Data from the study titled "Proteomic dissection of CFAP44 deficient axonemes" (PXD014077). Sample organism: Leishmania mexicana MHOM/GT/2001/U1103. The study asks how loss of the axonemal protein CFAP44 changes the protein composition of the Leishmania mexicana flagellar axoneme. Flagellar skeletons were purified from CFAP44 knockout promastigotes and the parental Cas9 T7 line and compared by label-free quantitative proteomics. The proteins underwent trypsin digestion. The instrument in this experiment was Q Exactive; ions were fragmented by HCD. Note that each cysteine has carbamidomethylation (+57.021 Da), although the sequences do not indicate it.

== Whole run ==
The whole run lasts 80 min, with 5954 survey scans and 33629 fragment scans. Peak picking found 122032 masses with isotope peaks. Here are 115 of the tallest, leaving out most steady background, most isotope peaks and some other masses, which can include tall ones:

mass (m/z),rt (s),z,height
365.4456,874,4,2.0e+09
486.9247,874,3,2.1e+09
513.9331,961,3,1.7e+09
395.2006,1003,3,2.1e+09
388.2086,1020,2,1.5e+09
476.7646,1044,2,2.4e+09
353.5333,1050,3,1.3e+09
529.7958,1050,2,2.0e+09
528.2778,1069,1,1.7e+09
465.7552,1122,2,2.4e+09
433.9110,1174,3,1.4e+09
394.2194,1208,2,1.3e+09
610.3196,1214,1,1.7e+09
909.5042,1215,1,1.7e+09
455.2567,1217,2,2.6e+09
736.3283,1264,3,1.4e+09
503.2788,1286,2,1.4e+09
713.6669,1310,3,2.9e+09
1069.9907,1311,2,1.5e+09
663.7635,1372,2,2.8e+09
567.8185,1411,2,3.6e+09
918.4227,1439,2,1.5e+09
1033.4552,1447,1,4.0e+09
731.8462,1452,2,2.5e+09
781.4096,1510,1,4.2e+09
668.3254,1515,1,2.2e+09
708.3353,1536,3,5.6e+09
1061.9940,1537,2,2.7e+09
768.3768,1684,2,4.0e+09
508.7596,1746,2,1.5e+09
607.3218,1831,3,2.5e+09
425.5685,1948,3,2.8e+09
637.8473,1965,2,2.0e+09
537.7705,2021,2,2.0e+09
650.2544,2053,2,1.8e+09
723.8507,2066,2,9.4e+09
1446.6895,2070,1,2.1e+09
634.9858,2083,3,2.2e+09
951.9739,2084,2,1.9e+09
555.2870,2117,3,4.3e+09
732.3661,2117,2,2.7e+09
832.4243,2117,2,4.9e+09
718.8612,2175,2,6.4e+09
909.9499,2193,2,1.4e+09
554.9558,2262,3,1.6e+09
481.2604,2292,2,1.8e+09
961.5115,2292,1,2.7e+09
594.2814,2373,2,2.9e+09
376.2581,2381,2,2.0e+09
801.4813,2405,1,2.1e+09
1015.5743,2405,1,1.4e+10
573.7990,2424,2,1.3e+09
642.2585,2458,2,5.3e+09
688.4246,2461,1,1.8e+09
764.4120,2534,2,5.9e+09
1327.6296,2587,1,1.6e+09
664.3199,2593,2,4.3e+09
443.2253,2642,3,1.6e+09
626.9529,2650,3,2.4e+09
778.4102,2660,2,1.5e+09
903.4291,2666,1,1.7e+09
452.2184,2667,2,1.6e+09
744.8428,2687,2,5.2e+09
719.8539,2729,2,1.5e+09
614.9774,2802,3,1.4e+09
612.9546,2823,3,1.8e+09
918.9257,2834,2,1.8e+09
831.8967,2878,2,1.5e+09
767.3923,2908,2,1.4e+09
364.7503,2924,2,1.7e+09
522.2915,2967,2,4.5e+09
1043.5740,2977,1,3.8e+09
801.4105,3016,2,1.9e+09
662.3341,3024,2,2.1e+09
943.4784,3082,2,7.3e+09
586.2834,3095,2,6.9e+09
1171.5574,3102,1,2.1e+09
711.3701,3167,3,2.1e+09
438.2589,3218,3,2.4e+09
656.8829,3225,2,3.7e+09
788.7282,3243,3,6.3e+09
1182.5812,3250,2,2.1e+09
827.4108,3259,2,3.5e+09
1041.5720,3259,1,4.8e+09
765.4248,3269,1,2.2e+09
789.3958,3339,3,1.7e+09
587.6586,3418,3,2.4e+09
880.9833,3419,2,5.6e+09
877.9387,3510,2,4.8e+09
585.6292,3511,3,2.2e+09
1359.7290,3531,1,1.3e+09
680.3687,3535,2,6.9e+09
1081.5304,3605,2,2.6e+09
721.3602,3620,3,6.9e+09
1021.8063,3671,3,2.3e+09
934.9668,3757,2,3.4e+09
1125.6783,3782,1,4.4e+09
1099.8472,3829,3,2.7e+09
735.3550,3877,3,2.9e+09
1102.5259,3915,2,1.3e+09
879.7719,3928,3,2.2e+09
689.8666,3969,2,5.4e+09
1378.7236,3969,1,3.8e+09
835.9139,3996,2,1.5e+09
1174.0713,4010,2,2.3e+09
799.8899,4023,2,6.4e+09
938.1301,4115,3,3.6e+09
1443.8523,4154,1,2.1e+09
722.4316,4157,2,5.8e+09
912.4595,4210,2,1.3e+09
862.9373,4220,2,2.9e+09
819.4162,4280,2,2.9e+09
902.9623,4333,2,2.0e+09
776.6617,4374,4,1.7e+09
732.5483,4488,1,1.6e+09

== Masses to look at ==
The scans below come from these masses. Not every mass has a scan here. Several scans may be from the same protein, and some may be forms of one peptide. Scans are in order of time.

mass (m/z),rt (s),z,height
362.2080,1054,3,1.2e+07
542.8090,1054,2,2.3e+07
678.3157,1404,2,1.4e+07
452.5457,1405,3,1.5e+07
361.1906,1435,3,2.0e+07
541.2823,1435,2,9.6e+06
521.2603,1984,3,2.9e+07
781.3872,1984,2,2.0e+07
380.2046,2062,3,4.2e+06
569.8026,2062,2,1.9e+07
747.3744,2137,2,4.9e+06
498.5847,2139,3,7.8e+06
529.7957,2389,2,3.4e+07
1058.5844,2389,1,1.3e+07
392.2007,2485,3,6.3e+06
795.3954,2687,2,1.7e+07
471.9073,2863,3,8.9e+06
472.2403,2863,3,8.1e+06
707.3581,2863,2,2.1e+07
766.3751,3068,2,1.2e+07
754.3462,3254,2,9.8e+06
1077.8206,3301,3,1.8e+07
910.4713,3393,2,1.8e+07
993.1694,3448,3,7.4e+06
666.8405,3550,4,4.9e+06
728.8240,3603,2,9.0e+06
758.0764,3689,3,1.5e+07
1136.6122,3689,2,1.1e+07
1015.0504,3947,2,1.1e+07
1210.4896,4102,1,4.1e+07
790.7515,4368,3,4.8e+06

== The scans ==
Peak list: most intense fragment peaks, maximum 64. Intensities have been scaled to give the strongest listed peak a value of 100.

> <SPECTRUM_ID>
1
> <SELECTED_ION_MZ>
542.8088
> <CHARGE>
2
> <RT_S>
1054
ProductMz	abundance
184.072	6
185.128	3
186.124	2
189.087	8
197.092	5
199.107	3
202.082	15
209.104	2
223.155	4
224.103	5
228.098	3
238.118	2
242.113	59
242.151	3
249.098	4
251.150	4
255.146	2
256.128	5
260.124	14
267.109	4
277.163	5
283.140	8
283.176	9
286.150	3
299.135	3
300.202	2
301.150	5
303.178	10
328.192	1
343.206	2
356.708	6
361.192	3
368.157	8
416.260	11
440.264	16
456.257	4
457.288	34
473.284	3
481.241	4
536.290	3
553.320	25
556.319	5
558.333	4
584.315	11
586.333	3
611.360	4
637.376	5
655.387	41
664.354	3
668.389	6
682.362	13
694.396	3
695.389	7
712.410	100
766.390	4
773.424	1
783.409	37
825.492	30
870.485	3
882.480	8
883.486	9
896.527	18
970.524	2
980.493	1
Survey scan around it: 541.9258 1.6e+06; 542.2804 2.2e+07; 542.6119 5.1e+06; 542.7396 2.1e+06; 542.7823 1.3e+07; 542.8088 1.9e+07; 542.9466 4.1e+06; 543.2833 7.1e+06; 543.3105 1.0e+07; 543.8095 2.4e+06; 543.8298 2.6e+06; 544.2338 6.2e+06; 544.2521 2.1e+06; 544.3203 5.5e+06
ID: STALGPTPGKR
Assignment confidence: 0.99
Source protein: Dynein heavy chain (LMXM_26_1020, E9AY81)
Interpreted peaks: 712.410 -> y7; 242.113 -> b3-18; 655.387 -> y6; 457.288 -> y4; 825.492 -> y8; 896.527 -> y9; 440.264 -> y4-17; 260.124 -> b3; 283.176 -> int(PGK); 189.087 -> b2; 695.389 -> y7-17; 356.708 -> y7^2; 637.376 -> y6-18; 256.128 -> int(GPT); 558.333 -> y5; 199.107 -> int(PT); 185.128 -> int(AL); 242.151 -> int(ALG); 694.396 -> y7-18; 238.118 -> int(GPT-18); 343.206 -> y3-17; 186.124 -> int(GK); 328.192 -> y6^2
Looks chimeric with: NSVTEHIQR, charge 2, m/z 542.28; its peaks: 202.082 -> b2; 301.150 -> b3; 303.178 -> y2; 416.260 -> y3; 553.320 -> y4; 682.362 -> y5; 783.409 -> y6; 882.480 -> y7

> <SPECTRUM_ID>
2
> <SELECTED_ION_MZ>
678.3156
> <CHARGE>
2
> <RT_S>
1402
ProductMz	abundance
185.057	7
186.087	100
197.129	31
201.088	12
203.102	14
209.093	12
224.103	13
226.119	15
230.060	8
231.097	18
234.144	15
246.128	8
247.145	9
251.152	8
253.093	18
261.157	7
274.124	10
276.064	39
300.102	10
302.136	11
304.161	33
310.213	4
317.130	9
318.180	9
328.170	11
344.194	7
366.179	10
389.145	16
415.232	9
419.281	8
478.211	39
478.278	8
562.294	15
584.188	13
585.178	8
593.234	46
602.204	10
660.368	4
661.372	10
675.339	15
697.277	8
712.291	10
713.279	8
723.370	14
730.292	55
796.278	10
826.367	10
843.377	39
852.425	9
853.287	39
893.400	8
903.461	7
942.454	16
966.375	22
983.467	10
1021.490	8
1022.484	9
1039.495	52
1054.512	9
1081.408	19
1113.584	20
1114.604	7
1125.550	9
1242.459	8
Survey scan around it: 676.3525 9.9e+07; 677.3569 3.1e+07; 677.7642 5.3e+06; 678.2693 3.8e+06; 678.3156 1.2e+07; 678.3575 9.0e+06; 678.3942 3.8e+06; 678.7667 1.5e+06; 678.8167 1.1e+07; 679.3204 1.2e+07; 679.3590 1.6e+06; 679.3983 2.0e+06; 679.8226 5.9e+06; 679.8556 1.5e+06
ID: ANMPVIHDCGNK
Assignment confidence: 0.99
Source protein: Dynein heavy chain (LMXM_26_1020, E9AY81)
Interpreted peaks: 186.087 -> b2; 730.292 -> y6; 1039.495 -> y9; 593.234 -> y5; 276.064 -> int(DC); 843.377 -> y7; 478.211 -> y4; 197.129 -> int(PV); 253.093 -> int(HD); 942.454 -> y8; 328.170 -> int(MPV); 826.367 -> y7-17; 366.179 -> int(IHD); 300.102 -> b3-17; 712.291 -> y6-18; 318.180 -> y3; 1022.484 -> y9-17; 317.130 -> b3; 713.279 -> y6-17; 1021.490 -> y9-18; 251.152 -> int(IH); 261.157 -> y2; 310.213 -> int(PVI)

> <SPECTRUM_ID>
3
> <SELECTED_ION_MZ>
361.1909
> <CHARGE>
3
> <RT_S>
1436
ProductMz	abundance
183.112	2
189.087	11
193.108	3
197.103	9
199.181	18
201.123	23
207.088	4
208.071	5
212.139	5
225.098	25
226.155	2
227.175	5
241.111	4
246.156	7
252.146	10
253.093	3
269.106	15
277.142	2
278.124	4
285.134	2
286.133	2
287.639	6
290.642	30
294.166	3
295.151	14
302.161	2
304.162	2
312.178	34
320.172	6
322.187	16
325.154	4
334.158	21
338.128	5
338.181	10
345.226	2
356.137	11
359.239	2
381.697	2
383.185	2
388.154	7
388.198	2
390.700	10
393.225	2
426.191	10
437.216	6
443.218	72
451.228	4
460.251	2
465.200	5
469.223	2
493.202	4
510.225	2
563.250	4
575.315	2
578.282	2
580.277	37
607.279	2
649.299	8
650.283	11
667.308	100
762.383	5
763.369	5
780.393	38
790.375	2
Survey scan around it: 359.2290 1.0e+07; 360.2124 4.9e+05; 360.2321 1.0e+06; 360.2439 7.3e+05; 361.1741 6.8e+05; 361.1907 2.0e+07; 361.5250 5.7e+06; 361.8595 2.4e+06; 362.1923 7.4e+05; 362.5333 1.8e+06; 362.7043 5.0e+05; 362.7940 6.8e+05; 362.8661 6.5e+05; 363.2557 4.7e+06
ID: TSLLSHMHR
Assignment confidence: 0.99
Source protein: Dynein heavy chain (LMXM_26_1020, E9AY81)
Interpreted peaks: 667.308 -> y5; 443.218 -> y3; 780.393 -> y6; 580.277 -> y4; 312.178 -> y2; 290.642 -> y4^2; 225.098 -> int(SH); 201.123 -> int(SL); 334.158 -> y5^2; 199.181 -> int(LL-28); 269.106 -> int(HM); 295.151 -> y2-17; 189.087 -> b2; 356.137 -> int(SHM); 650.283 -> y5-17; 390.700 -> y6^2; 426.191 -> y3-17; 338.181 -> int(LSH); 197.103 -> int(SH-28); 649.299 -> y5-18; 320.172 -> int(LSH-18); 763.369 -> y6-17; 227.175 -> int(LL); 338.128 -> int(SHM-18); 762.383 -> y6-18; 325.154 -> y5-18^2; 207.088 -> int(SH-18); 563.250 -> y4-17; 241.111 -> int(HM-28); 294.166 -> y2-18; 183.112 -> int(SL-18); 469.223 -> int(LSHM); 381.697 -> y6-18^2

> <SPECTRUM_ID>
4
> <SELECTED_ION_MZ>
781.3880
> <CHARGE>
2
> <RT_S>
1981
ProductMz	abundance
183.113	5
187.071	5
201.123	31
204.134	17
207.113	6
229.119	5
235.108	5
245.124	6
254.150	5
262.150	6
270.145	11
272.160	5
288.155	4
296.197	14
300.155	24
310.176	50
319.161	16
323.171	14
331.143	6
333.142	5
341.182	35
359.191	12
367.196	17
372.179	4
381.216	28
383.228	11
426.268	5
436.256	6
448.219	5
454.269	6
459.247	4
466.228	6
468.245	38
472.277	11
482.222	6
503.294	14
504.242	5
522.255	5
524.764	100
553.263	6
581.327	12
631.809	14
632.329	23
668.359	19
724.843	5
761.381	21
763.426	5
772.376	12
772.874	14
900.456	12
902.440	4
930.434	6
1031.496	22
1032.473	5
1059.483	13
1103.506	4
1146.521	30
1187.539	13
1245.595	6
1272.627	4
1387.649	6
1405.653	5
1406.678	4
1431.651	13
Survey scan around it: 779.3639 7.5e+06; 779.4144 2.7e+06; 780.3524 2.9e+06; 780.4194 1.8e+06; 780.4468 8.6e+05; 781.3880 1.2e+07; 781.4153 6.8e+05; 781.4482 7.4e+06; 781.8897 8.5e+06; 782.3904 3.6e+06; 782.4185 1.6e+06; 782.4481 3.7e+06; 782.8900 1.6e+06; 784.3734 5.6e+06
ID: LGEVDMREEQLSR
Assignment confidence: 0.99
Source protein: Dynein heavy chain (LMXM_26_1020, E9AY81)
Interpreted peaks: 524.764 -> y8^2; 201.123 -> int(LS); 1146.521 -> y9-17; 381.216 -> b4-18; 300.155 -> b3; 632.329 -> y5; 1031.496 -> y8-17; 761.381 -> y6; 503.294 -> y4; 772.874 -> parent-17^2; 631.809 -> y10^2; 1059.483 -> b9; 1431.651 -> y12-17; 1187.539 -> b10; 900.456 -> y7-17; 772.376 -> parent-18^2; 245.124 -> y2-17; 1245.595 -> y10-17; 930.434 -> b8; 1387.649 -> b12; 262.150 -> y2; 272.160 -> a3; 724.843 -> y12^2; 229.119 -> int(EV); 183.113 -> int(LS-18); 187.071 -> int(GE); 459.247 -> y7^2; 902.440 -> a8

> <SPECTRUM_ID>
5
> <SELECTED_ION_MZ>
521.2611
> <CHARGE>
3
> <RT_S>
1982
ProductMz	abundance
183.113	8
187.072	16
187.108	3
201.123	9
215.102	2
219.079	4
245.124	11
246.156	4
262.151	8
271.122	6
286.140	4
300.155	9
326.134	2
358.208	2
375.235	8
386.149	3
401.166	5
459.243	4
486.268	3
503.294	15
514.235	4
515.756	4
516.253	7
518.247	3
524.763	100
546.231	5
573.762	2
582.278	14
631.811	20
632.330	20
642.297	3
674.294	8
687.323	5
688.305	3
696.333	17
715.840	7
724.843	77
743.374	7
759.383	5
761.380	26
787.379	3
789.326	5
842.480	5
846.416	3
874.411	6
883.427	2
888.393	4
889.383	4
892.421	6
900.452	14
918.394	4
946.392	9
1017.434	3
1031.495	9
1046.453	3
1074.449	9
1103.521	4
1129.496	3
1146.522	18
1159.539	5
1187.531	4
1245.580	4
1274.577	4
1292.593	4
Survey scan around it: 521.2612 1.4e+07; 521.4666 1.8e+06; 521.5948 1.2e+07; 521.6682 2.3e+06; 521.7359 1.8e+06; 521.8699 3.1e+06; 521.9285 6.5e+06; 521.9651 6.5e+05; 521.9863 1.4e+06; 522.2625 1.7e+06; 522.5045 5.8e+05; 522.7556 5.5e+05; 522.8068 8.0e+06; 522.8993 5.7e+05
Same neutral mass as scan 4, in a different charge state and at about the same time. Shared peaks include scan 4's y2, y4, y5, y6, y7^2, y8^2, y10^2 and y12^2.
ID: LGEVDMREEQLSR
Assignment confidence: 0.99
Source protein: Dynein heavy chain (LMXM_26_1020, E9AY81)
Interpreted peaks: 524.763 -> y8^2; 724.843 -> y12^2; 761.380 -> y6; 632.330 -> y5; 631.811 -> y10^2; 1146.522 -> y9-17; 696.333 -> y11^2; 187.072 -> int(GE); 503.294 -> y4; 582.278 -> y9^2; 900.452 -> y7-17; 245.124 -> y2-17; 1031.495 -> y8-17; 201.123 -> int(LS); 300.155 -> b3; 262.151 -> y2; 183.113 -> int(LS-18); 375.235 -> y3; 743.374 -> y6-18; 516.253 -> y8-17^2; 715.840 -> y12-18^2; 1159.539 -> a10; 546.231 -> int(MREE); 401.166 -> int(GEVD); 687.323 -> y11-18^2; 515.756 -> y8-18^2; 459.243 -> y7^2; 1187.531 -> b10; 286.140 -> int(GEV); 1245.580 -> y10-17; 642.297 -> b11-17^2; 486.268 -> y4-17; 187.108 -> int(VD-28); 573.762 -> y9-17^2; 215.102 -> int(VD); 358.208 -> y3-17

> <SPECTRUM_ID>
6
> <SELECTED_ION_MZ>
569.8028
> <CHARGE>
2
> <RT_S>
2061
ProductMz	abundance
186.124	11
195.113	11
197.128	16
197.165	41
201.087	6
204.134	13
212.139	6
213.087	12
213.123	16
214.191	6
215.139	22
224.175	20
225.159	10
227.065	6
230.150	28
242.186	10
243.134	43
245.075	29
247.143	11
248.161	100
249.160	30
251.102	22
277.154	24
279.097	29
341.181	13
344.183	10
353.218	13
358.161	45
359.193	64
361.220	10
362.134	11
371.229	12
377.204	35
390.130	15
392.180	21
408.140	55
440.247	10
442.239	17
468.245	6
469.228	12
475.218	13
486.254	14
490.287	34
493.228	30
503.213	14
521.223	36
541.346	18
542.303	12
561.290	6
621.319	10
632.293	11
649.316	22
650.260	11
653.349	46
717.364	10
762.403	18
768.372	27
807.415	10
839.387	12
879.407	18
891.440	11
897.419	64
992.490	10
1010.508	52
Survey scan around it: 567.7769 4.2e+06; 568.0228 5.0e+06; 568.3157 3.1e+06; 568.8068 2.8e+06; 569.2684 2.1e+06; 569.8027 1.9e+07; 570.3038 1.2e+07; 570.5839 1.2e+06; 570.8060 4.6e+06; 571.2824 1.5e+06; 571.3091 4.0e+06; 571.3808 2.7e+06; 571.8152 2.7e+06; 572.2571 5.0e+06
ID: KLEDYLETK
Assignment confidence: 0.99
Source protein: Dynein heavy chain (LMXM_26_1020, E9AY81)
Interpreted peaks: 248.161 -> y2; 897.419 -> y7; 359.193 -> y3-18; 408.140 -> int(EDY); 1010.508 -> y8; 653.349 -> y5; 358.161 -> int(LED); 243.134 -> int(LE); 521.223 -> int(LEDY); 377.204 -> y3; 490.287 -> y4; 249.160 -> int(YL-28); 245.075 -> int(ED); 279.097 -> int(DY); 230.150 -> y2-18; 768.372 -> y6; 277.154 -> int(YL); 649.316 -> b5; 251.102 -> int(DY-28); 215.139 -> int(LE-28); 392.180 -> int(DYL); 224.175 -> b2-18; 879.407 -> y7-18; 762.403 -> b6; 390.130 -> int(EDY-18); 486.254 -> b4; 353.218 -> b3-18; 371.229 -> b3; 469.228 -> b4-17; 891.440 -> b7; 632.293 -> b5-17; 225.159 -> b2-17; 242.186 -> b2; 621.319 -> a5; 992.490 -> b8; 344.183 -> int(LET); 227.065 -> int(ED-18); 561.290 -> parent-17^2; 214.191 -> a2; 468.245 -> b4-18

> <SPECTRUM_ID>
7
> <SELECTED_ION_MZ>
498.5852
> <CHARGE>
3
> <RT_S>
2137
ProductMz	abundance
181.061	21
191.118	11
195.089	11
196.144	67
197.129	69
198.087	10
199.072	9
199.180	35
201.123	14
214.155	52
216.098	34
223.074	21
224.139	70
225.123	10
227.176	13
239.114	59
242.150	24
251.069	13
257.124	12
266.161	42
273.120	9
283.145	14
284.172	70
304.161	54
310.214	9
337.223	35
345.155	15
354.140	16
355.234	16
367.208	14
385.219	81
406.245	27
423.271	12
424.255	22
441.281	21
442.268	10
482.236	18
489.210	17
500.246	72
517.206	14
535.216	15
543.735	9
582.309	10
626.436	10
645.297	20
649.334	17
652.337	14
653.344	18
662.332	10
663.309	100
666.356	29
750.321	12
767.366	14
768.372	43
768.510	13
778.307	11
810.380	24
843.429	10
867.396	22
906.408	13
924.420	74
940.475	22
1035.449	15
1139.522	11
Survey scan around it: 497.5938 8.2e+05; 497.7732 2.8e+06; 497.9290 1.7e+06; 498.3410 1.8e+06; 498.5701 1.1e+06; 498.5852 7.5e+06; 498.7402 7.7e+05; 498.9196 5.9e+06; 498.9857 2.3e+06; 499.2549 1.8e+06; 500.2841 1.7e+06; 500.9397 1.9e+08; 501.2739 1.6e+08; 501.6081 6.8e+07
ID: QLISQGGFYDTHK
Assignment confidence: 0.99
Source protein: Dynein heavy chain (LMXM_26_1020, E9AY81)
Interpreted peaks: 663.309 -> y5; 385.219 -> y3; 924.420 -> y8; 500.246 -> y4; 284.172 -> y2; 224.139 -> b2-18; 239.114 -> int(TH); 214.155 -> a2; 266.161 -> y2-18; 199.180 -> int(LI-28); 337.223 -> b3-18; 216.098 -> int(SQ); 666.356 -> b7-18; 810.380 -> y6; 242.150 -> b2; 424.255 -> b4-18; 867.396 -> y7; 645.297 -> y5-18; 482.236 -> y4-18; 355.234 -> b3; 354.140 -> int(DTH); 1035.449 -> y9-17; 201.123 -> int(IS); 367.208 -> y3-18; 517.206 -> int(YDTH); 906.408 -> y8-18; 227.176 -> int(LI); 1139.522 -> y10; 198.087 -> int(SQ-18); 225.123 -> b2-17; 442.268 -> b4; 273.120 -> int(SQG)

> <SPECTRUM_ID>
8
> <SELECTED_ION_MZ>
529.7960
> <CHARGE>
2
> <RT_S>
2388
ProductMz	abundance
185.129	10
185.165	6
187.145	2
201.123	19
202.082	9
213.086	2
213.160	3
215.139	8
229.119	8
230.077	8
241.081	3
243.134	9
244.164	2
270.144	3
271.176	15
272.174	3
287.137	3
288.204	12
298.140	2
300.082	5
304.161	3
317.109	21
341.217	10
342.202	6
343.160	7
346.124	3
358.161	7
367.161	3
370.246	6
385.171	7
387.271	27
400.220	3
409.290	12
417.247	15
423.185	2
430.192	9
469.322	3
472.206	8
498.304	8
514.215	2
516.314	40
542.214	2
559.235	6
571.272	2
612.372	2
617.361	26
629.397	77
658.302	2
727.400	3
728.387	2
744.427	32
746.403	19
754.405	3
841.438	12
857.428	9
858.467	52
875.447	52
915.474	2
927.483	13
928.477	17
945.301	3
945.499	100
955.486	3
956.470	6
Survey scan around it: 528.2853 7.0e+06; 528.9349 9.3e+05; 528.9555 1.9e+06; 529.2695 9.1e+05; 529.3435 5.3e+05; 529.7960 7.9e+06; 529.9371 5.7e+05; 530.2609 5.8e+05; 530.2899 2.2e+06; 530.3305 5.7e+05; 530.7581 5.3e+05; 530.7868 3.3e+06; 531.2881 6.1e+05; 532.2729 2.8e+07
ID: ISNDLEVIR
Assignment confidence: 0.99
Source protein: Dynein heavy chain (LMXM_26_1020, E9AY81)
Interpreted peaks: 945.499 -> y8; 629.397 -> y5; 858.467 -> y7; 516.314 -> y4; 744.427 -> y6; 387.271 -> y3; 317.109 -> int(SND); 201.123 -> b2; 928.477 -> y8-17; 271.176 -> y2-17; 927.483 -> y8-18; 841.438 -> y7-17; 288.204 -> y2; 243.134 -> int(LE); 430.192 -> b4; 202.082 -> int(SN); 498.304 -> y4-18; 215.139 -> int(LE-28); 230.077 -> int(ND); 229.119 -> int(DL); 472.206 -> int(NDLE); 343.160 -> int(NDL); 358.161 -> int(DLE); 370.246 -> y3-17; 185.165 -> int(VI-28); 342.202 -> int(LEV); 213.160 -> int(VI); 727.400 -> y6-17; 612.372 -> y5-17; 298.140 -> b3-17
Looks chimeric with: AIEESILER, charge 2, m/z 530.29; its peaks: 185.129 -> b2; 304.161 -> y2; 417.247 -> y3; 617.361 -> y5; 746.403 -> y6; 875.447 -> y7

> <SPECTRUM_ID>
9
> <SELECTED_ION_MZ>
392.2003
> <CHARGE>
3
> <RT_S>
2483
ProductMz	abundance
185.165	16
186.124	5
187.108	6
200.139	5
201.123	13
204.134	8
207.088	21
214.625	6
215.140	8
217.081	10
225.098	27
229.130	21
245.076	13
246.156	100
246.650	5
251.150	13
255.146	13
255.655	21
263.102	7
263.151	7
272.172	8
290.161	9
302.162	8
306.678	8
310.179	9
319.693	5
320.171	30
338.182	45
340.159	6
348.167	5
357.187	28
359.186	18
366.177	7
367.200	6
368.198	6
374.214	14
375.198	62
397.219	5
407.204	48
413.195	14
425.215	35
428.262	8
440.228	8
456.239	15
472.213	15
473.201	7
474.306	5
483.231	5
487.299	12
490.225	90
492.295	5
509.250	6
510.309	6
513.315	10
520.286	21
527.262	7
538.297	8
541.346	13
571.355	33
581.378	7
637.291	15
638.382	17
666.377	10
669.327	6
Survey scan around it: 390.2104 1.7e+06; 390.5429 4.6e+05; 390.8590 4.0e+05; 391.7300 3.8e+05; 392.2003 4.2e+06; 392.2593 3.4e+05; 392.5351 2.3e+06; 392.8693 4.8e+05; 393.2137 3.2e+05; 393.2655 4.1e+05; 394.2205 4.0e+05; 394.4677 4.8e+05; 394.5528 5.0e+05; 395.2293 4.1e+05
ID: SLHSLFDEAR
Assignment confidence: 0.99
Source protein: Dynein heavy chain (LMXM_26_1020, E9AY81)
Interpreted peaks: 246.156 -> y2; 490.225 -> y4; 375.198 -> y3; 407.204 -> b4-18; 338.182 -> b3; 425.215 -> b4; 320.171 -> b3-18; 357.187 -> y3-18; 225.098 -> int(HS); 520.286 -> b5-18; 207.088 -> int(HS-18); 229.130 -> y2-17; 637.291 -> y5; 472.213 -> y4-18; 251.150 -> int(LH); 245.076 -> int(DE); 201.123 -> b2; 217.081 -> int(DE-28); 538.297 -> b5; 473.201 -> y4-17; 263.102 -> int(FD); 397.219 -> a4

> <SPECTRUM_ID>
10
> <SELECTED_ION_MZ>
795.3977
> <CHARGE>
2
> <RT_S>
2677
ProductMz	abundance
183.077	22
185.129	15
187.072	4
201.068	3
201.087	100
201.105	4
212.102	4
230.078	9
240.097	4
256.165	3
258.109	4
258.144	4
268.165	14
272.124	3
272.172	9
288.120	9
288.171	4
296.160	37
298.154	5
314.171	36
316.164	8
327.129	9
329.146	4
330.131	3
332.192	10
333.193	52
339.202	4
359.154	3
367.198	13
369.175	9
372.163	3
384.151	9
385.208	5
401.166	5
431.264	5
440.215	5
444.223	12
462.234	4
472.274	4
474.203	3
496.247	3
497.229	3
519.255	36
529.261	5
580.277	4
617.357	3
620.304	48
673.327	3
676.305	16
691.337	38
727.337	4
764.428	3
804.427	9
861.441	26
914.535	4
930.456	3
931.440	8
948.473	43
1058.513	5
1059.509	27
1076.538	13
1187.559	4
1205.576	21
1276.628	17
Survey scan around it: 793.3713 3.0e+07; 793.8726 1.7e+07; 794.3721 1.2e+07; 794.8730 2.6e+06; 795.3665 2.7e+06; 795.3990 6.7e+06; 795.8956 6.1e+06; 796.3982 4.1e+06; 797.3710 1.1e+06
ID: EALAEQSGLATGEWK
Assignment confidence: 0.99
Source protein: Dynein heavy chain (LMXM_26_1020, E9AY81)
Interpreted peaks: 201.087 -> b2; 333.193 -> y2; 620.304 -> y5; 948.473 -> y9; 691.337 -> y6; 296.160 -> b3-18; 519.255 -> y4; 314.171 -> b3; 1059.509 -> y10-17; 861.441 -> y8; 183.077 -> b2-18; 1205.576 -> y11; 1276.628 -> y12; 185.129 -> int(AL); 1076.538 -> y10; 367.198 -> b4-18; 444.223 -> y3-18; 288.120 -> int(TGE); 804.427 -> y7; 931.440 -> y9-17; 316.164 -> y2-17; 1058.513 -> y10-18; 385.208 -> b4; 1187.559 -> y11-18; 258.144 -> int(SGL); 187.072 -> int(GE); 240.097 -> int(EQ-18); 462.234 -> y3; 329.146 -> int(AEQ); 258.109 -> int(EQ); 930.456 -> y9-18; 673.327 -> y6-18; 359.154 -> int(ATGE); 256.165 -> int(ALA); 496.247 -> b5-18

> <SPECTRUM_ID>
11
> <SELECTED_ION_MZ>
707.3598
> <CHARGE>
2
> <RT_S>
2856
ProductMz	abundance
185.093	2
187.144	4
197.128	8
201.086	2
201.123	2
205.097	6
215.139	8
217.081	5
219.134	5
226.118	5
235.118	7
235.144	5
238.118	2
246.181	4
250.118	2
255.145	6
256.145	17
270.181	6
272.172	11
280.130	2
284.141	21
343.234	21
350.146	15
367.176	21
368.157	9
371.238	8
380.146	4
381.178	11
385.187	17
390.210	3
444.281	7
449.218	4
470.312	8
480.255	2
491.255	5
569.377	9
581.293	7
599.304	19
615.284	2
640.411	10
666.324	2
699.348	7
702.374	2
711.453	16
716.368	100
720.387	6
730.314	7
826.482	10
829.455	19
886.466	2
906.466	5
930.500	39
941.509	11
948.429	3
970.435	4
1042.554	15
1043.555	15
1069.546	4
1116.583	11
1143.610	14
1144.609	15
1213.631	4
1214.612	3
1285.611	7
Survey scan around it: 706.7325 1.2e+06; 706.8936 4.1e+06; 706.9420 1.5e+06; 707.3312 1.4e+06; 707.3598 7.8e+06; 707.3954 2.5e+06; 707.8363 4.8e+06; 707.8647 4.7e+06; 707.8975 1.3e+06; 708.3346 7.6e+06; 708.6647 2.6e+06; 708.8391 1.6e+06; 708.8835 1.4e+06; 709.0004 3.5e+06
ID: KSEYWFETPVK
Assignment confidence: 0.90
Source protein: Dynein heavy chain (LMXM_26_1020, E9AY81)
Interpreted peaks: 343.234 -> y3; 1285.611 -> y10; 444.281 -> y4; 720.387 -> y6; 906.466 -> y7; 1069.546 -> y8; 246.181 -> y2; 970.435 -> b7; 702.374 -> y6-18
Looks chimeric with: EAPWTLPQTGSAR, charge 2, m/z 707.36; its peaks: 201.086 -> b2; 390.210 -> y4; 491.255 -> y5; 716.368 -> y7; 829.455 -> y8; 930.500 -> y9; 1116.583 -> y10; 1213.631 -> y11

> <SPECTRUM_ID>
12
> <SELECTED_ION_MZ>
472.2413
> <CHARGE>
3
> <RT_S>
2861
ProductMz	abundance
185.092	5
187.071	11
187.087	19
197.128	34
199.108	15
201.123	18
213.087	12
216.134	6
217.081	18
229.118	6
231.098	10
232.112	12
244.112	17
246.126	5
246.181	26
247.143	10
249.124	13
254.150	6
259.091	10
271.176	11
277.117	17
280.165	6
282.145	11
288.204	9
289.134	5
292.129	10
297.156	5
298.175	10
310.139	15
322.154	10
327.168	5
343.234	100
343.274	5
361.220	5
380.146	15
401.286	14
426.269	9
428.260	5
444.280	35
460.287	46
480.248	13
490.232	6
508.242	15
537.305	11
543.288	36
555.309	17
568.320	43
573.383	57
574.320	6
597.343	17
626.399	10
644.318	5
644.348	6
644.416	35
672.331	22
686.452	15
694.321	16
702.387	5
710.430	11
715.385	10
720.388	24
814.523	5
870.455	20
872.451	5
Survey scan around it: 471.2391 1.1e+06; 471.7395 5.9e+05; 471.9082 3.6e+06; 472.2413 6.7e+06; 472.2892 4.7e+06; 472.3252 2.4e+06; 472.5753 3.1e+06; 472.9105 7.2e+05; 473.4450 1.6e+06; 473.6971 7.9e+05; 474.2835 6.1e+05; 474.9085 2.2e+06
ID: KSEYWFETPVK at M+1
Assignment confidence: 0.99
Source protein: Dynein heavy chain (LMXM_26_1020, E9AY81)
Interpreted peaks: 343.234 -> y3; 444.280 -> y4; 246.181 -> y2; 720.388 -> y6; 555.309 -> y5-18; 694.321 -> b5; 508.242 -> b4; 380.146 -> int(SEY); 199.108 -> b2-17; 480.248 -> a4; 298.175 -> int(TPV); 426.269 -> y4-18; 490.232 -> b4-18; 280.165 -> int(TPV-18); 216.134 -> b2; 327.168 -> b3-18; 702.387 -> y6-18

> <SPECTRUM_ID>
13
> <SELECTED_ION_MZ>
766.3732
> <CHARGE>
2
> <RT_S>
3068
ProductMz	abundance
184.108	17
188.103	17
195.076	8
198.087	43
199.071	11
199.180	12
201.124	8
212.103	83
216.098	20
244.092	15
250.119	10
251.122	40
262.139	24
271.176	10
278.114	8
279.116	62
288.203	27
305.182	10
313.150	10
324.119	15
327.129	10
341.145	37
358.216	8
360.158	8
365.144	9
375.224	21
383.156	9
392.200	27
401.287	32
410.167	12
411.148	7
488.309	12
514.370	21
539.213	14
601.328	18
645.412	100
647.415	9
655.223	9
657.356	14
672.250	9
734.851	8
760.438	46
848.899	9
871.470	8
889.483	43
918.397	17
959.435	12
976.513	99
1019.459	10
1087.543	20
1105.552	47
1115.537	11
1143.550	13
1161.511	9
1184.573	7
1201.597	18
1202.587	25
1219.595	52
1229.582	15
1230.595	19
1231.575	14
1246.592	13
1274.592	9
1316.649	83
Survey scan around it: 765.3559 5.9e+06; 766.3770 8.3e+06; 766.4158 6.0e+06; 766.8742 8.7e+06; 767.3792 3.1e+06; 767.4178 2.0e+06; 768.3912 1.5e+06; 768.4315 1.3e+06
ID: QSPNESEDMLLIR
Assignment confidence: 0.99
Source protein: Dynein heavy chain (LMXM_26_1020, E9AY81)
Interpreted peaks: 645.412 -> y5; 976.513 -> y8; 212.103 -> int(PN); 1316.649 -> y11; 1219.595 -> y10; 1105.552 -> y9; 760.438 -> y6; 198.087 -> b2-18; 889.483 -> y7; 341.145 -> int(PNE); 401.287 -> y3; 288.203 -> y2; 514.370 -> y4; 216.098 -> b2; 1087.543 -> y9-18; 1201.597 -> y10-18; 184.108 -> int(PN-28); 188.103 -> a2; 244.092 -> int(NE); 539.213 -> b5-17; 410.167 -> b4-17; 199.071 -> b2-17; 271.176 -> y2-17; 313.150 -> b3; 672.250 -> int(PNESED); 871.470 -> y7-18; 358.216 -> int(MLL); 360.158 -> int(DML)

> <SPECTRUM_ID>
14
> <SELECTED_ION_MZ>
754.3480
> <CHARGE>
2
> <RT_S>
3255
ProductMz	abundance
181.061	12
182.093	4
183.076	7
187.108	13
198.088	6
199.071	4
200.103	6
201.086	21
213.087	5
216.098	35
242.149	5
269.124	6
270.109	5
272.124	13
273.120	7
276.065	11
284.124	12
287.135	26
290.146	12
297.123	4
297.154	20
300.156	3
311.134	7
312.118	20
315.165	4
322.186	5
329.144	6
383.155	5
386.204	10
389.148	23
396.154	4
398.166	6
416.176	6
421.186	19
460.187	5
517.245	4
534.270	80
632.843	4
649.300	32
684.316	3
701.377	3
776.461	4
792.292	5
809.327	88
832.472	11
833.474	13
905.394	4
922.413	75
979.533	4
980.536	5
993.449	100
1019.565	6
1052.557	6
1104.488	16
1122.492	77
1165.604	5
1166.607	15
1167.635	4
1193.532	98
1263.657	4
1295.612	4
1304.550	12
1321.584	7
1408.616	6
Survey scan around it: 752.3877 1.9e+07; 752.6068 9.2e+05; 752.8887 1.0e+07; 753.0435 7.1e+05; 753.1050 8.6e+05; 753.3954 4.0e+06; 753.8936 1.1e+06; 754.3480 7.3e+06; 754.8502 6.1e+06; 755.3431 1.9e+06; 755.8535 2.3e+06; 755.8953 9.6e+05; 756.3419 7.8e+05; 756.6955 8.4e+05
ID: VSQAEALCDLMDR
Assignment confidence: 0.99
Source protein: Dynein heavy chain (LMXM_26_1020, E9AY81)
Interpreted peaks: 993.449 -> y8; 1193.532 -> y10; 809.327 -> y6; 534.270 -> y4; 1122.492 -> y9; 922.413 -> y7; 216.098 -> int(SQ); 649.300 -> y5; 287.135 -> int(SQA); 389.148 -> int(LCD); 201.086 -> int(AE); 297.154 -> b3-18; 421.186 -> y3; 1104.488 -> y9-18; 272.124 -> int(AEA); 187.108 -> b2; 1304.550 -> y11-17; 290.146 -> y2; 276.065 -> int(CD); 386.204 -> b4; 273.120 -> y2-17; 1321.584 -> y11; 183.076 -> int(AE-18); 311.134 -> int(QAE-18); 1408.616 -> y12; 416.176 -> int(SQAE); 198.088 -> int(SQ-18); 269.124 -> int(SQA-18); 200.103 -> int(QA); 329.144 -> int(QAE); 460.187 -> int(ALCD); 905.394 -> y7-17; 517.245 -> y4-17; 315.165 -> b3

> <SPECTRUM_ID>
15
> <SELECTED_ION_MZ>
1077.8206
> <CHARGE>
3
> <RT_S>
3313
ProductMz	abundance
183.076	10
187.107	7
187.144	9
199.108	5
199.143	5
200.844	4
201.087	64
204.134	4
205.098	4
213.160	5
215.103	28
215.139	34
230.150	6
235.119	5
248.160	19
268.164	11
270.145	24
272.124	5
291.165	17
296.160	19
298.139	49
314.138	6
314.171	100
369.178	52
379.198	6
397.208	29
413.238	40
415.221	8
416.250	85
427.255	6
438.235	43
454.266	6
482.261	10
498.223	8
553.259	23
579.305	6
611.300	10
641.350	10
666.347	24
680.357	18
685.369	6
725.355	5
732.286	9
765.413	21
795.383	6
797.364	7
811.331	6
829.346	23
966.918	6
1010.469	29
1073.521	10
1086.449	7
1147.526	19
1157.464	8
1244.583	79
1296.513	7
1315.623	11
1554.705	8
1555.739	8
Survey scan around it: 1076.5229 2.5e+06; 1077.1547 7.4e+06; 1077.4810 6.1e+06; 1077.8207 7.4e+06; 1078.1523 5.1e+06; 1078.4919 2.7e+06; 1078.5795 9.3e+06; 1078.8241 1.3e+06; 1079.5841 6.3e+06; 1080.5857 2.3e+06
ID: EAITPAEALEADDEDASWAPHGGTDTYPATK at M+2
Assignment confidence: 0.90
Source protein: Dynein heavy chain (LMXM_26_1020, E9AY81)
Interpreted peaks: 314.171 -> b3; 416.250 -> y4; 1244.583 -> y12; 201.087 -> b2; 298.139 -> int(PAE); 215.139 -> int(IT); 1010.469 -> y10; 397.208 -> b4-18; 270.145 -> int(TPA); 1147.526 -> y11; 296.160 -> b3-18; 248.160 -> y2; 680.357 -> y6; 1315.623 -> y13; 183.076 -> b2-18; 482.261 -> int(PAEAL); 611.300 -> int(PAEALE); 187.144 -> int(IT-28); 415.221 -> b4; 795.383 -> y7; 579.305 -> y5; 230.150 -> y2-18; 199.108 -> int(TP); 272.124 -> int(AEA); 235.119 -> int(PH)

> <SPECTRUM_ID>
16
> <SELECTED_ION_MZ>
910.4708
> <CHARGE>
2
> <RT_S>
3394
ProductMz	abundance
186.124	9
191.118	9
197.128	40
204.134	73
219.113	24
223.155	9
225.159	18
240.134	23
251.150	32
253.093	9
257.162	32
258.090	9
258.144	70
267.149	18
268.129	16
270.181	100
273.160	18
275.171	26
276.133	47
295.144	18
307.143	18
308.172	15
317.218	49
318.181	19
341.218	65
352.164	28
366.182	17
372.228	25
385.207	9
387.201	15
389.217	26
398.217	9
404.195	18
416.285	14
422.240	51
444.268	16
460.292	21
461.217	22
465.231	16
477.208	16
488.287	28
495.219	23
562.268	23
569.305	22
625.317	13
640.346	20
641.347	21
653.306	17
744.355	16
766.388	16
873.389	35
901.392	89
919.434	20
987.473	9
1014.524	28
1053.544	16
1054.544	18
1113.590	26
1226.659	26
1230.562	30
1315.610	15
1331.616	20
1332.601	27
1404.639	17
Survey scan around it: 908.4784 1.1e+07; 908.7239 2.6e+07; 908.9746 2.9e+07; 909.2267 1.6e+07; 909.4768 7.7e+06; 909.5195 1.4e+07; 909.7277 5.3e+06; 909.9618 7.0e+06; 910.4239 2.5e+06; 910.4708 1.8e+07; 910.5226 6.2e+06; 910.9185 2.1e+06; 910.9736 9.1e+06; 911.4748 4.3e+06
ID: TSPVMHLGCTTFAVLGK at M+1
Assignment confidence: 0.85
Source protein: EF-hand domain-containing protein (LMXM_36_6730, E9AUA8)
Interpreted peaks: 204.134 -> y2; 258.144 -> a3; 317.218 -> y3; 1332.601 -> b12; 1054.544 -> y10 isotope; 653.306 -> b6; 766.388 -> b7; 1053.544 -> y10; 268.129 -> b3-18; 416.285 -> y4; 186.124 -> y2-18; 385.207 -> b4

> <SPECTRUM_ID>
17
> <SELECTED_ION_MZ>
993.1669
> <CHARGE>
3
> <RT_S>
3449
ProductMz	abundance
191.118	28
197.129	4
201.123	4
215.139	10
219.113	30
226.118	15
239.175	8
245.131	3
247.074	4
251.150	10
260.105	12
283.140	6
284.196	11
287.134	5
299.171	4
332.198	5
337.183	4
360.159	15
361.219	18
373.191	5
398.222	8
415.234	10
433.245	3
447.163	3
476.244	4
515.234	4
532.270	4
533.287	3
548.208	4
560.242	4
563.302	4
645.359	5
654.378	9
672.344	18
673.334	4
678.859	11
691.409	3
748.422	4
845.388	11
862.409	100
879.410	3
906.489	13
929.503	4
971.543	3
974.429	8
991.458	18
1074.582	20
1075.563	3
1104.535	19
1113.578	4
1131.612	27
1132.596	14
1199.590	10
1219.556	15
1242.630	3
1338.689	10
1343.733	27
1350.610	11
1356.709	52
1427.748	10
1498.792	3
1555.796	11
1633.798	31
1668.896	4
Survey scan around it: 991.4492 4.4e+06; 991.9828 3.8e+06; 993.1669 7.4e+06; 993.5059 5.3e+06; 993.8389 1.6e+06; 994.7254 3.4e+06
ID: AFLTCTNALAMNLGAAPQGPAGTGKTESVK at M+1
Assignment confidence: 0.60
Alternative assignments: AFLTCTNALAMN(+0.98)LGAAPQGPAGTGKTESVK (0.35)
Source protein: Dynein heavy chain (LMXM_26_1020, E9AY81)
Interpreted peaks, taking the likeliest candidate: 1356.709 -> y14; 219.113 -> b2; 191.118 -> a2; 1131.612 -> y12; 1074.582 -> y11; 226.118 -> int(GPA); 906.489 -> y9; 678.859 -> y14^2; 1555.796 -> y17; 415.234 -> b4-18; 1338.689 -> y14-18; 1427.748 -> y15; 283.140 -> int(PQG); 287.134 -> int(TNA); 332.198 -> b3; 1113.578 -> y12-18; 299.171 -> int(NAL); 748.422 -> y7; 1668.896 -> y18; 563.302 -> y5; 447.163 -> int(CTNA); 1498.792 -> y16; 433.245 -> b4; 1242.630 -> y13-17; 879.410 -> b8; 691.409 -> y6

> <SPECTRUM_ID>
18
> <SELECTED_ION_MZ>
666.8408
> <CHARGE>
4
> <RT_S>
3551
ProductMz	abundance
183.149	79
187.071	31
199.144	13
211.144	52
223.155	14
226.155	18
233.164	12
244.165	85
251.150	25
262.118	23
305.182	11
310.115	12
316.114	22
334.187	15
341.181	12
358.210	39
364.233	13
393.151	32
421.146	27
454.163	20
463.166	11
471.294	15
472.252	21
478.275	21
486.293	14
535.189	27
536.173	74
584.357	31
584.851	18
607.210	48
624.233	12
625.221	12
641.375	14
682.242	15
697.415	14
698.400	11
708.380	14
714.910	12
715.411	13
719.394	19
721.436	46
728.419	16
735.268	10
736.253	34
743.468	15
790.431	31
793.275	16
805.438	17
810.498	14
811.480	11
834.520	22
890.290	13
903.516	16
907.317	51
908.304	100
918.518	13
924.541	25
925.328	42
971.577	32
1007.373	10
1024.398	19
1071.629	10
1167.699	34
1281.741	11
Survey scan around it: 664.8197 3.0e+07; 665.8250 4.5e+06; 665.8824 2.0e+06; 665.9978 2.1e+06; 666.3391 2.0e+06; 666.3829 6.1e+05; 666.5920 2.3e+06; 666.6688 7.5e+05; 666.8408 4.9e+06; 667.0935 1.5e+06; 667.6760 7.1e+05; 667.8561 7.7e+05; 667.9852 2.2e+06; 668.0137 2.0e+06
ID: QDGHDAEGDVPLFNPVHIHLLNPK at M+2
Assignment confidence: 0.99
Source protein: Dynein heavy chain (LMXM_26_1020, E9AY81)
Interpreted peaks: 908.304 -> b9-17; 244.165 -> y2; 183.149 -> int(PL-28); 536.173 -> b5-17; 211.144 -> int(PL); 907.317 -> b9-18; 607.210 -> b6-17; 721.436 -> y6; 925.328 -> b9; 358.210 -> y3; 1167.699 -> y10; 736.253 -> b7-17; 971.577 -> y8; 187.071 -> int(DA); 584.357 -> y10^2; 421.146 -> b4-17; 535.189 -> b5-18; 251.150 -> int(HI); 262.118 -> int(FN); 316.114 -> int(DAE); 834.520 -> y7; 472.252 -> int(PLFN); 478.275 -> int(HLLN); 454.163 -> b9-18^2; 1024.398 -> b10; 226.155 -> y2-18; 793.275 -> b8-17; 334.187 -> int(PVH); 471.294 -> y4; 486.293 -> y8^2; 697.415 -> int(PVHIHL); 223.155 -> int(HI-28); 641.375 -> y11^2; 364.233 -> int(IHL); 918.518 -> y16-17^2; 715.411 -> y12^2 isotope; 624.233 -> b6; 341.181 -> y3-17; 310.115 -> int(DGH); 714.910 -> y12^2; 1281.741 -> y11; 463.166 -> b9^2; 1007.373 -> b10-17; 735.268 -> b7-18

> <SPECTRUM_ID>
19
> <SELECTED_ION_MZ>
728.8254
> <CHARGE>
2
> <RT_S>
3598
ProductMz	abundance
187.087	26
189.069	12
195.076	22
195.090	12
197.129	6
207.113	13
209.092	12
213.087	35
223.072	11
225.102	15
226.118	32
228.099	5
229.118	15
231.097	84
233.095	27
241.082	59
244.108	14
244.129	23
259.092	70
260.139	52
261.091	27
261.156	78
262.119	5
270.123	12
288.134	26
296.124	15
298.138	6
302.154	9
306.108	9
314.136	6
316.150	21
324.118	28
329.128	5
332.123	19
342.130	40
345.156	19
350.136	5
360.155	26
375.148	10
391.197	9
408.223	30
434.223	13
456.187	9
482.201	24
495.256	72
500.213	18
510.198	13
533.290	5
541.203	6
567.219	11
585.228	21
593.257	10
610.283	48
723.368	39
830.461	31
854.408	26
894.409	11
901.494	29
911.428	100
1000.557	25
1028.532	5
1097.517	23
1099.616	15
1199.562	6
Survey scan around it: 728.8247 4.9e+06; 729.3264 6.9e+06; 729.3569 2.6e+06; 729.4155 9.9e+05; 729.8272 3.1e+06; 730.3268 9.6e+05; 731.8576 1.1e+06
ID: EETWGMLDSFNK
Assignment confidence: 0.99
Source protein: Dynein heavy chain (LMXM_26_1020, E9AY81)
Interpreted peaks: 911.428 -> y8; 231.097 -> a2; 261.156 -> y2; 495.256 -> y4; 259.092 -> b2; 241.082 -> b2-18; 260.139 -> int(TW-28); 610.283 -> y5; 342.130 -> b3-18; 723.368 -> y6; 408.223 -> y3; 854.408 -> y7; 288.134 -> int(TW); 1097.517 -> y9; 244.129 -> y2-17; 585.228 -> b5-18; 316.150 -> int(LDS); 345.156 -> int(TWG); 332.123 -> int(DSF-18); 229.118 -> int(LD); 244.108 -> int(WG); 189.069 -> int(GM); 270.123 -> int(TW-18); 894.409 -> y8-17; 375.148 -> int(WGM); 593.257 -> y5-17; 391.197 -> y3-17; 302.154 -> int(GML); 298.138 -> int(LDS-18); 262.119 -> int(FN); 350.136 -> int(DSF)

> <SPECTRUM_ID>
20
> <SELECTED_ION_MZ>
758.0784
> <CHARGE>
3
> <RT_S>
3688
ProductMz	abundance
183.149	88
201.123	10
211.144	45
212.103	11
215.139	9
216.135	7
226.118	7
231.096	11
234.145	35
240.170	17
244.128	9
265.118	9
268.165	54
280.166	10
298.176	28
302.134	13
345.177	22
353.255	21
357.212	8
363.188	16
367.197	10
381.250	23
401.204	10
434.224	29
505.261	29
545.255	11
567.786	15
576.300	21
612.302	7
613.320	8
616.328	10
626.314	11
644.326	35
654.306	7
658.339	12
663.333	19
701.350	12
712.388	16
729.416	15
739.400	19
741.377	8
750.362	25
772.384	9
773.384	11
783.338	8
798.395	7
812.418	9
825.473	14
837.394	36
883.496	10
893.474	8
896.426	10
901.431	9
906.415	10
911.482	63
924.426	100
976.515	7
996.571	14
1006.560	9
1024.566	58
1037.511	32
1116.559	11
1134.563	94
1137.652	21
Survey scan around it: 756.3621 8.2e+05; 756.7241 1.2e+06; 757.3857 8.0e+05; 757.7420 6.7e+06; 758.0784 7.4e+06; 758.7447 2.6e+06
ID: DKTEAVLPGLLPLSSSSAAAESK at M+1
Assignment confidence: 0.99
Source protein: Dynein heavy chain (LMXM_26_1020, E9AY81)
Interpreted peaks: 924.426 -> y10; 1134.563 -> y12; 183.149 -> int(LP-28); 911.482 -> b9; 1024.566 -> b10; 268.165 -> int(LPG); 211.144 -> int(LP); 837.394 -> y9; 644.326 -> b6; 234.145 -> y2; 1037.511 -> y11; 434.224 -> y4; 505.261 -> y5; 298.176 -> int(PLS); 750.362 -> y8; 381.250 -> int(AVLP); 345.177 -> b3; 576.300 -> y6; 1137.652 -> b11; 739.400 -> b7-18; 663.333 -> y7; 363.188 -> y3; 567.786 -> y12^2; 996.571 -> a10; 302.134 -> int(TEA); 1116.559 -> y12-18; 545.255 -> b5; 231.096 -> int(TE); 626.314 -> b6-18; 280.166 -> int(PLS-18); 906.415 -> y10-18; 201.123 -> int(LS); 616.328 -> a6; 401.204 -> int(TEAV); 244.128 -> b2; 1006.560 -> b10-18; 893.474 -> b9-18; 216.135 -> a2; 226.118 -> b2-18

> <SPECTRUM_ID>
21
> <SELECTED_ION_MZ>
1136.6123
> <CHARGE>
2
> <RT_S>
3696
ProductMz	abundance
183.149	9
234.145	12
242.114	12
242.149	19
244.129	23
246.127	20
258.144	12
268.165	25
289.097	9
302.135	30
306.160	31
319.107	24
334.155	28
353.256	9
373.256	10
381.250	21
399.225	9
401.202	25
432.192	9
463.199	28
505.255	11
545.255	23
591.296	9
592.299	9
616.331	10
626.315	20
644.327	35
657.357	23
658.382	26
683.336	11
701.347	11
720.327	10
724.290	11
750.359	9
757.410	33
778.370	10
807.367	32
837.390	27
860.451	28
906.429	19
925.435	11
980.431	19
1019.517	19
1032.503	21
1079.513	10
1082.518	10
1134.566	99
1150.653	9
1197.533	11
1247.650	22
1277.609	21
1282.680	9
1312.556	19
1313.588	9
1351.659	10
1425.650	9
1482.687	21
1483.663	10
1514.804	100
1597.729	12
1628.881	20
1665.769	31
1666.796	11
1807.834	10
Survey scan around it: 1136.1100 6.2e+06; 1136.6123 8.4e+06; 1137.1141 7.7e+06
ID: DKTEAVLPGLLPLSSSSAAAESK at M+1
Assignment confidence: 0.90
Source protein: Dynein heavy chain (LMXM_26_1020, E9AY81)
Interpreted peaks: 1514.804 -> y16; 1134.566 -> y12; 644.327 -> b6; 757.410 -> b7; 302.135 -> int(TEA); 837.390 -> y9; 401.202 -> int(TEAV); 268.165 -> int(LPG); 244.129 -> b2; 545.255 -> b5; 1247.650 -> y13; 381.250 -> int(AVLP); 626.315 -> b6-18; 234.145 -> y2; 505.255 -> y5; 616.331 -> a6; 750.359 -> y8

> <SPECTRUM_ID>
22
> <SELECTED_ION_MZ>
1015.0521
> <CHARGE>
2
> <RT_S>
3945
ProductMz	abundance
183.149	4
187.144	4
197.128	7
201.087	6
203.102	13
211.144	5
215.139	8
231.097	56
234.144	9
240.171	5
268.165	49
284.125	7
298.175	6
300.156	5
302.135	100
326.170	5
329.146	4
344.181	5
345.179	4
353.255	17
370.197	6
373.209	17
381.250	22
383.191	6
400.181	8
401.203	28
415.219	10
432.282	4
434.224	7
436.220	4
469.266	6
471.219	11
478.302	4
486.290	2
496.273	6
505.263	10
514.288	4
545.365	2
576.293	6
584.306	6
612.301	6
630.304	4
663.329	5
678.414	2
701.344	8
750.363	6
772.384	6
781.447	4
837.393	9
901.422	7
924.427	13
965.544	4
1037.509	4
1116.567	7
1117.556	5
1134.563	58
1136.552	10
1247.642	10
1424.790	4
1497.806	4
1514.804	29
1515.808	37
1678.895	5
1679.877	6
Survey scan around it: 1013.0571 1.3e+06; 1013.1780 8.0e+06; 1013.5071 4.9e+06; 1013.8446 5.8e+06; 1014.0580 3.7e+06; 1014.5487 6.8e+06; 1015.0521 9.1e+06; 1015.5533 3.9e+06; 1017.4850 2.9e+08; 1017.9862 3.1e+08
ID: TEAVLPGLLPLSSSSAAAESK at M+1
Assignment confidence: 0.99
Source protein: Dynein heavy chain (LMXM_26_1020, E9AY81)
Interpreted peaks: 302.135 -> b3; 1134.563 -> y12; 231.097 -> b2; 268.165 -> int(LPG); 1515.808 -> y16 isotope; 1514.804 -> y16; 401.203 -> b4; 381.250 -> int(AVLP); 373.209 -> a4; 924.427 -> y10; 203.102 -> a2; 505.263 -> y5; 1247.642 -> y13; 837.393 -> y9; 234.144 -> y2; 434.224 -> y4; 284.125 -> b3-18; 383.191 -> b4-18; 750.363 -> y8; 576.293 -> y6; 298.175 -> int(PLS); 496.273 -> b5-18; 201.087 -> int(EA); 300.156 -> int(EAV); 211.144 -> int(LP); 663.329 -> y7; 345.179 -> y3-18; 1037.509 -> y11; 183.149 -> int(LP-28); 514.288 -> b5; 781.447 -> b8; 478.302 -> int(PGLLP); 486.290 -> a5

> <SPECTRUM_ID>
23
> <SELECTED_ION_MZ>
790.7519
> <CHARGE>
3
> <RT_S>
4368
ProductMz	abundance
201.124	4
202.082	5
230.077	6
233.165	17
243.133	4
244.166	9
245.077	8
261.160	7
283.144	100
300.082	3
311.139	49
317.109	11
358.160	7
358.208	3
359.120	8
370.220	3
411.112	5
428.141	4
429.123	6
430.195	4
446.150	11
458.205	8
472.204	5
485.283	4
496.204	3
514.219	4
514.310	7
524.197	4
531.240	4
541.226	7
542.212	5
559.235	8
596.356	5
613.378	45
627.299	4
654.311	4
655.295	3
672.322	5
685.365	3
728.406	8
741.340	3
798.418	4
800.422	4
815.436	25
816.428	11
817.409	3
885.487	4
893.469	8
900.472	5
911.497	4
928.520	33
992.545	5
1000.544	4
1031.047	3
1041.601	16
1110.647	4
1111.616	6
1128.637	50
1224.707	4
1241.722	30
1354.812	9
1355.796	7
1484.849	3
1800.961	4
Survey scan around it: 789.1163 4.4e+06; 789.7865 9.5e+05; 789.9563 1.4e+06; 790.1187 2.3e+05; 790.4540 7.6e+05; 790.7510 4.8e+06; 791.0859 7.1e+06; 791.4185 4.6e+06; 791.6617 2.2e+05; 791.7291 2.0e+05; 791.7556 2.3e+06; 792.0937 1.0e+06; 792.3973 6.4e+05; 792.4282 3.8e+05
ID: FYFLSNDELLSILSDVRNPK
Assignment confidence: 0.99
Source protein: Dynein heavy chain (LMXM_26_1020, E9AY81)
Interpreted peaks: 283.144 -> a2; 1128.637 -> y10; 311.139 -> b2; 613.378 -> y5; 928.520 -> y8; 1241.722 -> y11; 815.436 -> y7; 233.165 -> int(FL-28); 1041.601 -> y9; 317.109 -> int(SND); 446.150 -> int(SNDE); 244.166 -> y2; 1354.812 -> y12; 458.205 -> b3; 245.077 -> int(DE); 359.120 -> int(NDE); 728.406 -> y6; 358.160 -> int(DEL); 514.310 -> y4; 261.160 -> int(FL); 230.077 -> int(ND); 1111.616 -> y10-17; 472.204 -> int(NDEL); 900.472 -> y16^2; 596.356 -> y5-17; 202.082 -> int(SN); 201.124 -> int(LS); 243.133 -> int(EL); 798.418 -> y7-17; 911.497 -> y8-17; 430.195 -> int(LSND); 370.220 -> int(VRN); 358.208 -> y3

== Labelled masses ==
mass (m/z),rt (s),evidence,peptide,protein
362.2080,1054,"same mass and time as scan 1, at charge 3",STALGPTPGKR,Dynein heavy chain (E9AY81)
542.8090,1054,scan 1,STALGPTPGKR,Dynein heavy chain (E9AY81)
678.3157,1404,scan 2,ANMPVIHDCGNK,Dynein heavy chain (E9AY81)
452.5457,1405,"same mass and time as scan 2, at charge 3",ANMPVIHDCGNK,Dynein heavy chain (E9AY81)
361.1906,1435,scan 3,TSLLSHMHR,Dynein heavy chain (E9AY81)
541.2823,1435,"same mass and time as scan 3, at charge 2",TSLLSHMHR,Dynein heavy chain (E9AY81)
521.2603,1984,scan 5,LGEVDMREEQLSR,Dynein heavy chain (E9AY81)
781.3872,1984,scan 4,LGEVDMREEQLSR,Dynein heavy chain (E9AY81)
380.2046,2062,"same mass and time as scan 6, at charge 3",KLEDYLETK,Dynein heavy chain (E9AY81)
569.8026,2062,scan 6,KLEDYLETK,Dynein heavy chain (E9AY81)
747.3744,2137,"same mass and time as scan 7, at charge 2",QLISQGGFYDTHK,Dynein heavy chain (E9AY81)
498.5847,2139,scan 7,QLISQGGFYDTHK,Dynein heavy chain (E9AY81)
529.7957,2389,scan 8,ISNDLEVIR,Dynein heavy chain (E9AY81)
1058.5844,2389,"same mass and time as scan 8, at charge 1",ISNDLEVIR,Dynein heavy chain (E9AY81)
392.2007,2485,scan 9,SLHSLFDEAR,Dynein heavy chain (E9AY81)
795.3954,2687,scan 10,EALAEQSGLATGEWK,Dynein heavy chain (E9AY81)
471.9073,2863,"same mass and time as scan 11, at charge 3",KSEYWFETPVK,Dynein heavy chain (E9AY81)
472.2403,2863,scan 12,KSEYWFETPVK at M+1,Dynein heavy chain (E9AY81)
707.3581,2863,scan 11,KSEYWFETPVK,Dynein heavy chain (E9AY81)
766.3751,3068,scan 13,QSPNESEDMLLIR,Dynein heavy chain (E9AY81)
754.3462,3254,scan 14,VSQAEALCDLMDR,Dynein heavy chain (E9AY81)
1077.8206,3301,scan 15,EAITPAEALEADDEDASWAPHGGTDTYPATK at M+2,Dynein heavy chain (E9AY81)
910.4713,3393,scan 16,TSPVMHLGCTTFAVLGK at M+1,EF-hand domain-containing protein (E9AUA8)
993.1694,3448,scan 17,AFLTCTNALAMNLGAAPQGPAGTGKTESVK at M+1 (uncertain),Dynein heavy chain (E9AY81)
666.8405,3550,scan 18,QDGHDAEGDVPLFNPVHIHLLNPK at M+2,Dynein heavy chain (E9AY81)
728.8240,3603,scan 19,EETWGMLDSFNK,Dynein heavy chain (E9AY81)
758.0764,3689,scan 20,DKTEAVLPGLLPLSSSSAAAESK at M+1,Dynein heavy chain (E9AY81)
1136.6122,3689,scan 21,DKTEAVLPGLLPLSSSSAAAESK at M+1,Dynein heavy chain (E9AY81)
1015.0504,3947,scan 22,TEAVLPGLLPLSSSSAAAESK at M+1,Dynein heavy chain (E9AY81)
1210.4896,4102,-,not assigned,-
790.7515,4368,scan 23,FYFLSNDELLSILSDVRNPK,Dynein heavy chain (E9AY81)

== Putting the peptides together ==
- Scans 1, 2, 3, 4, 5, 6, 7, 8, 9, 10, 11, 12, 13, 14, 15, 17, 18, 19, 20, 21, 22 and 23: 19 peptides of Dynein heavy chain (LMXM_26_1020, E9AY81). These scans cover residues 590-602, 628-637, 699-711, 737-759, 806-817, 857-880, 1028-1036, 1043-1062, 1124-1132, 1289-1318, 1497-1509, 1610-1633, 1827-1857, 1924-1946, 2071-2081 and 2108-2120 of its 4045 residues.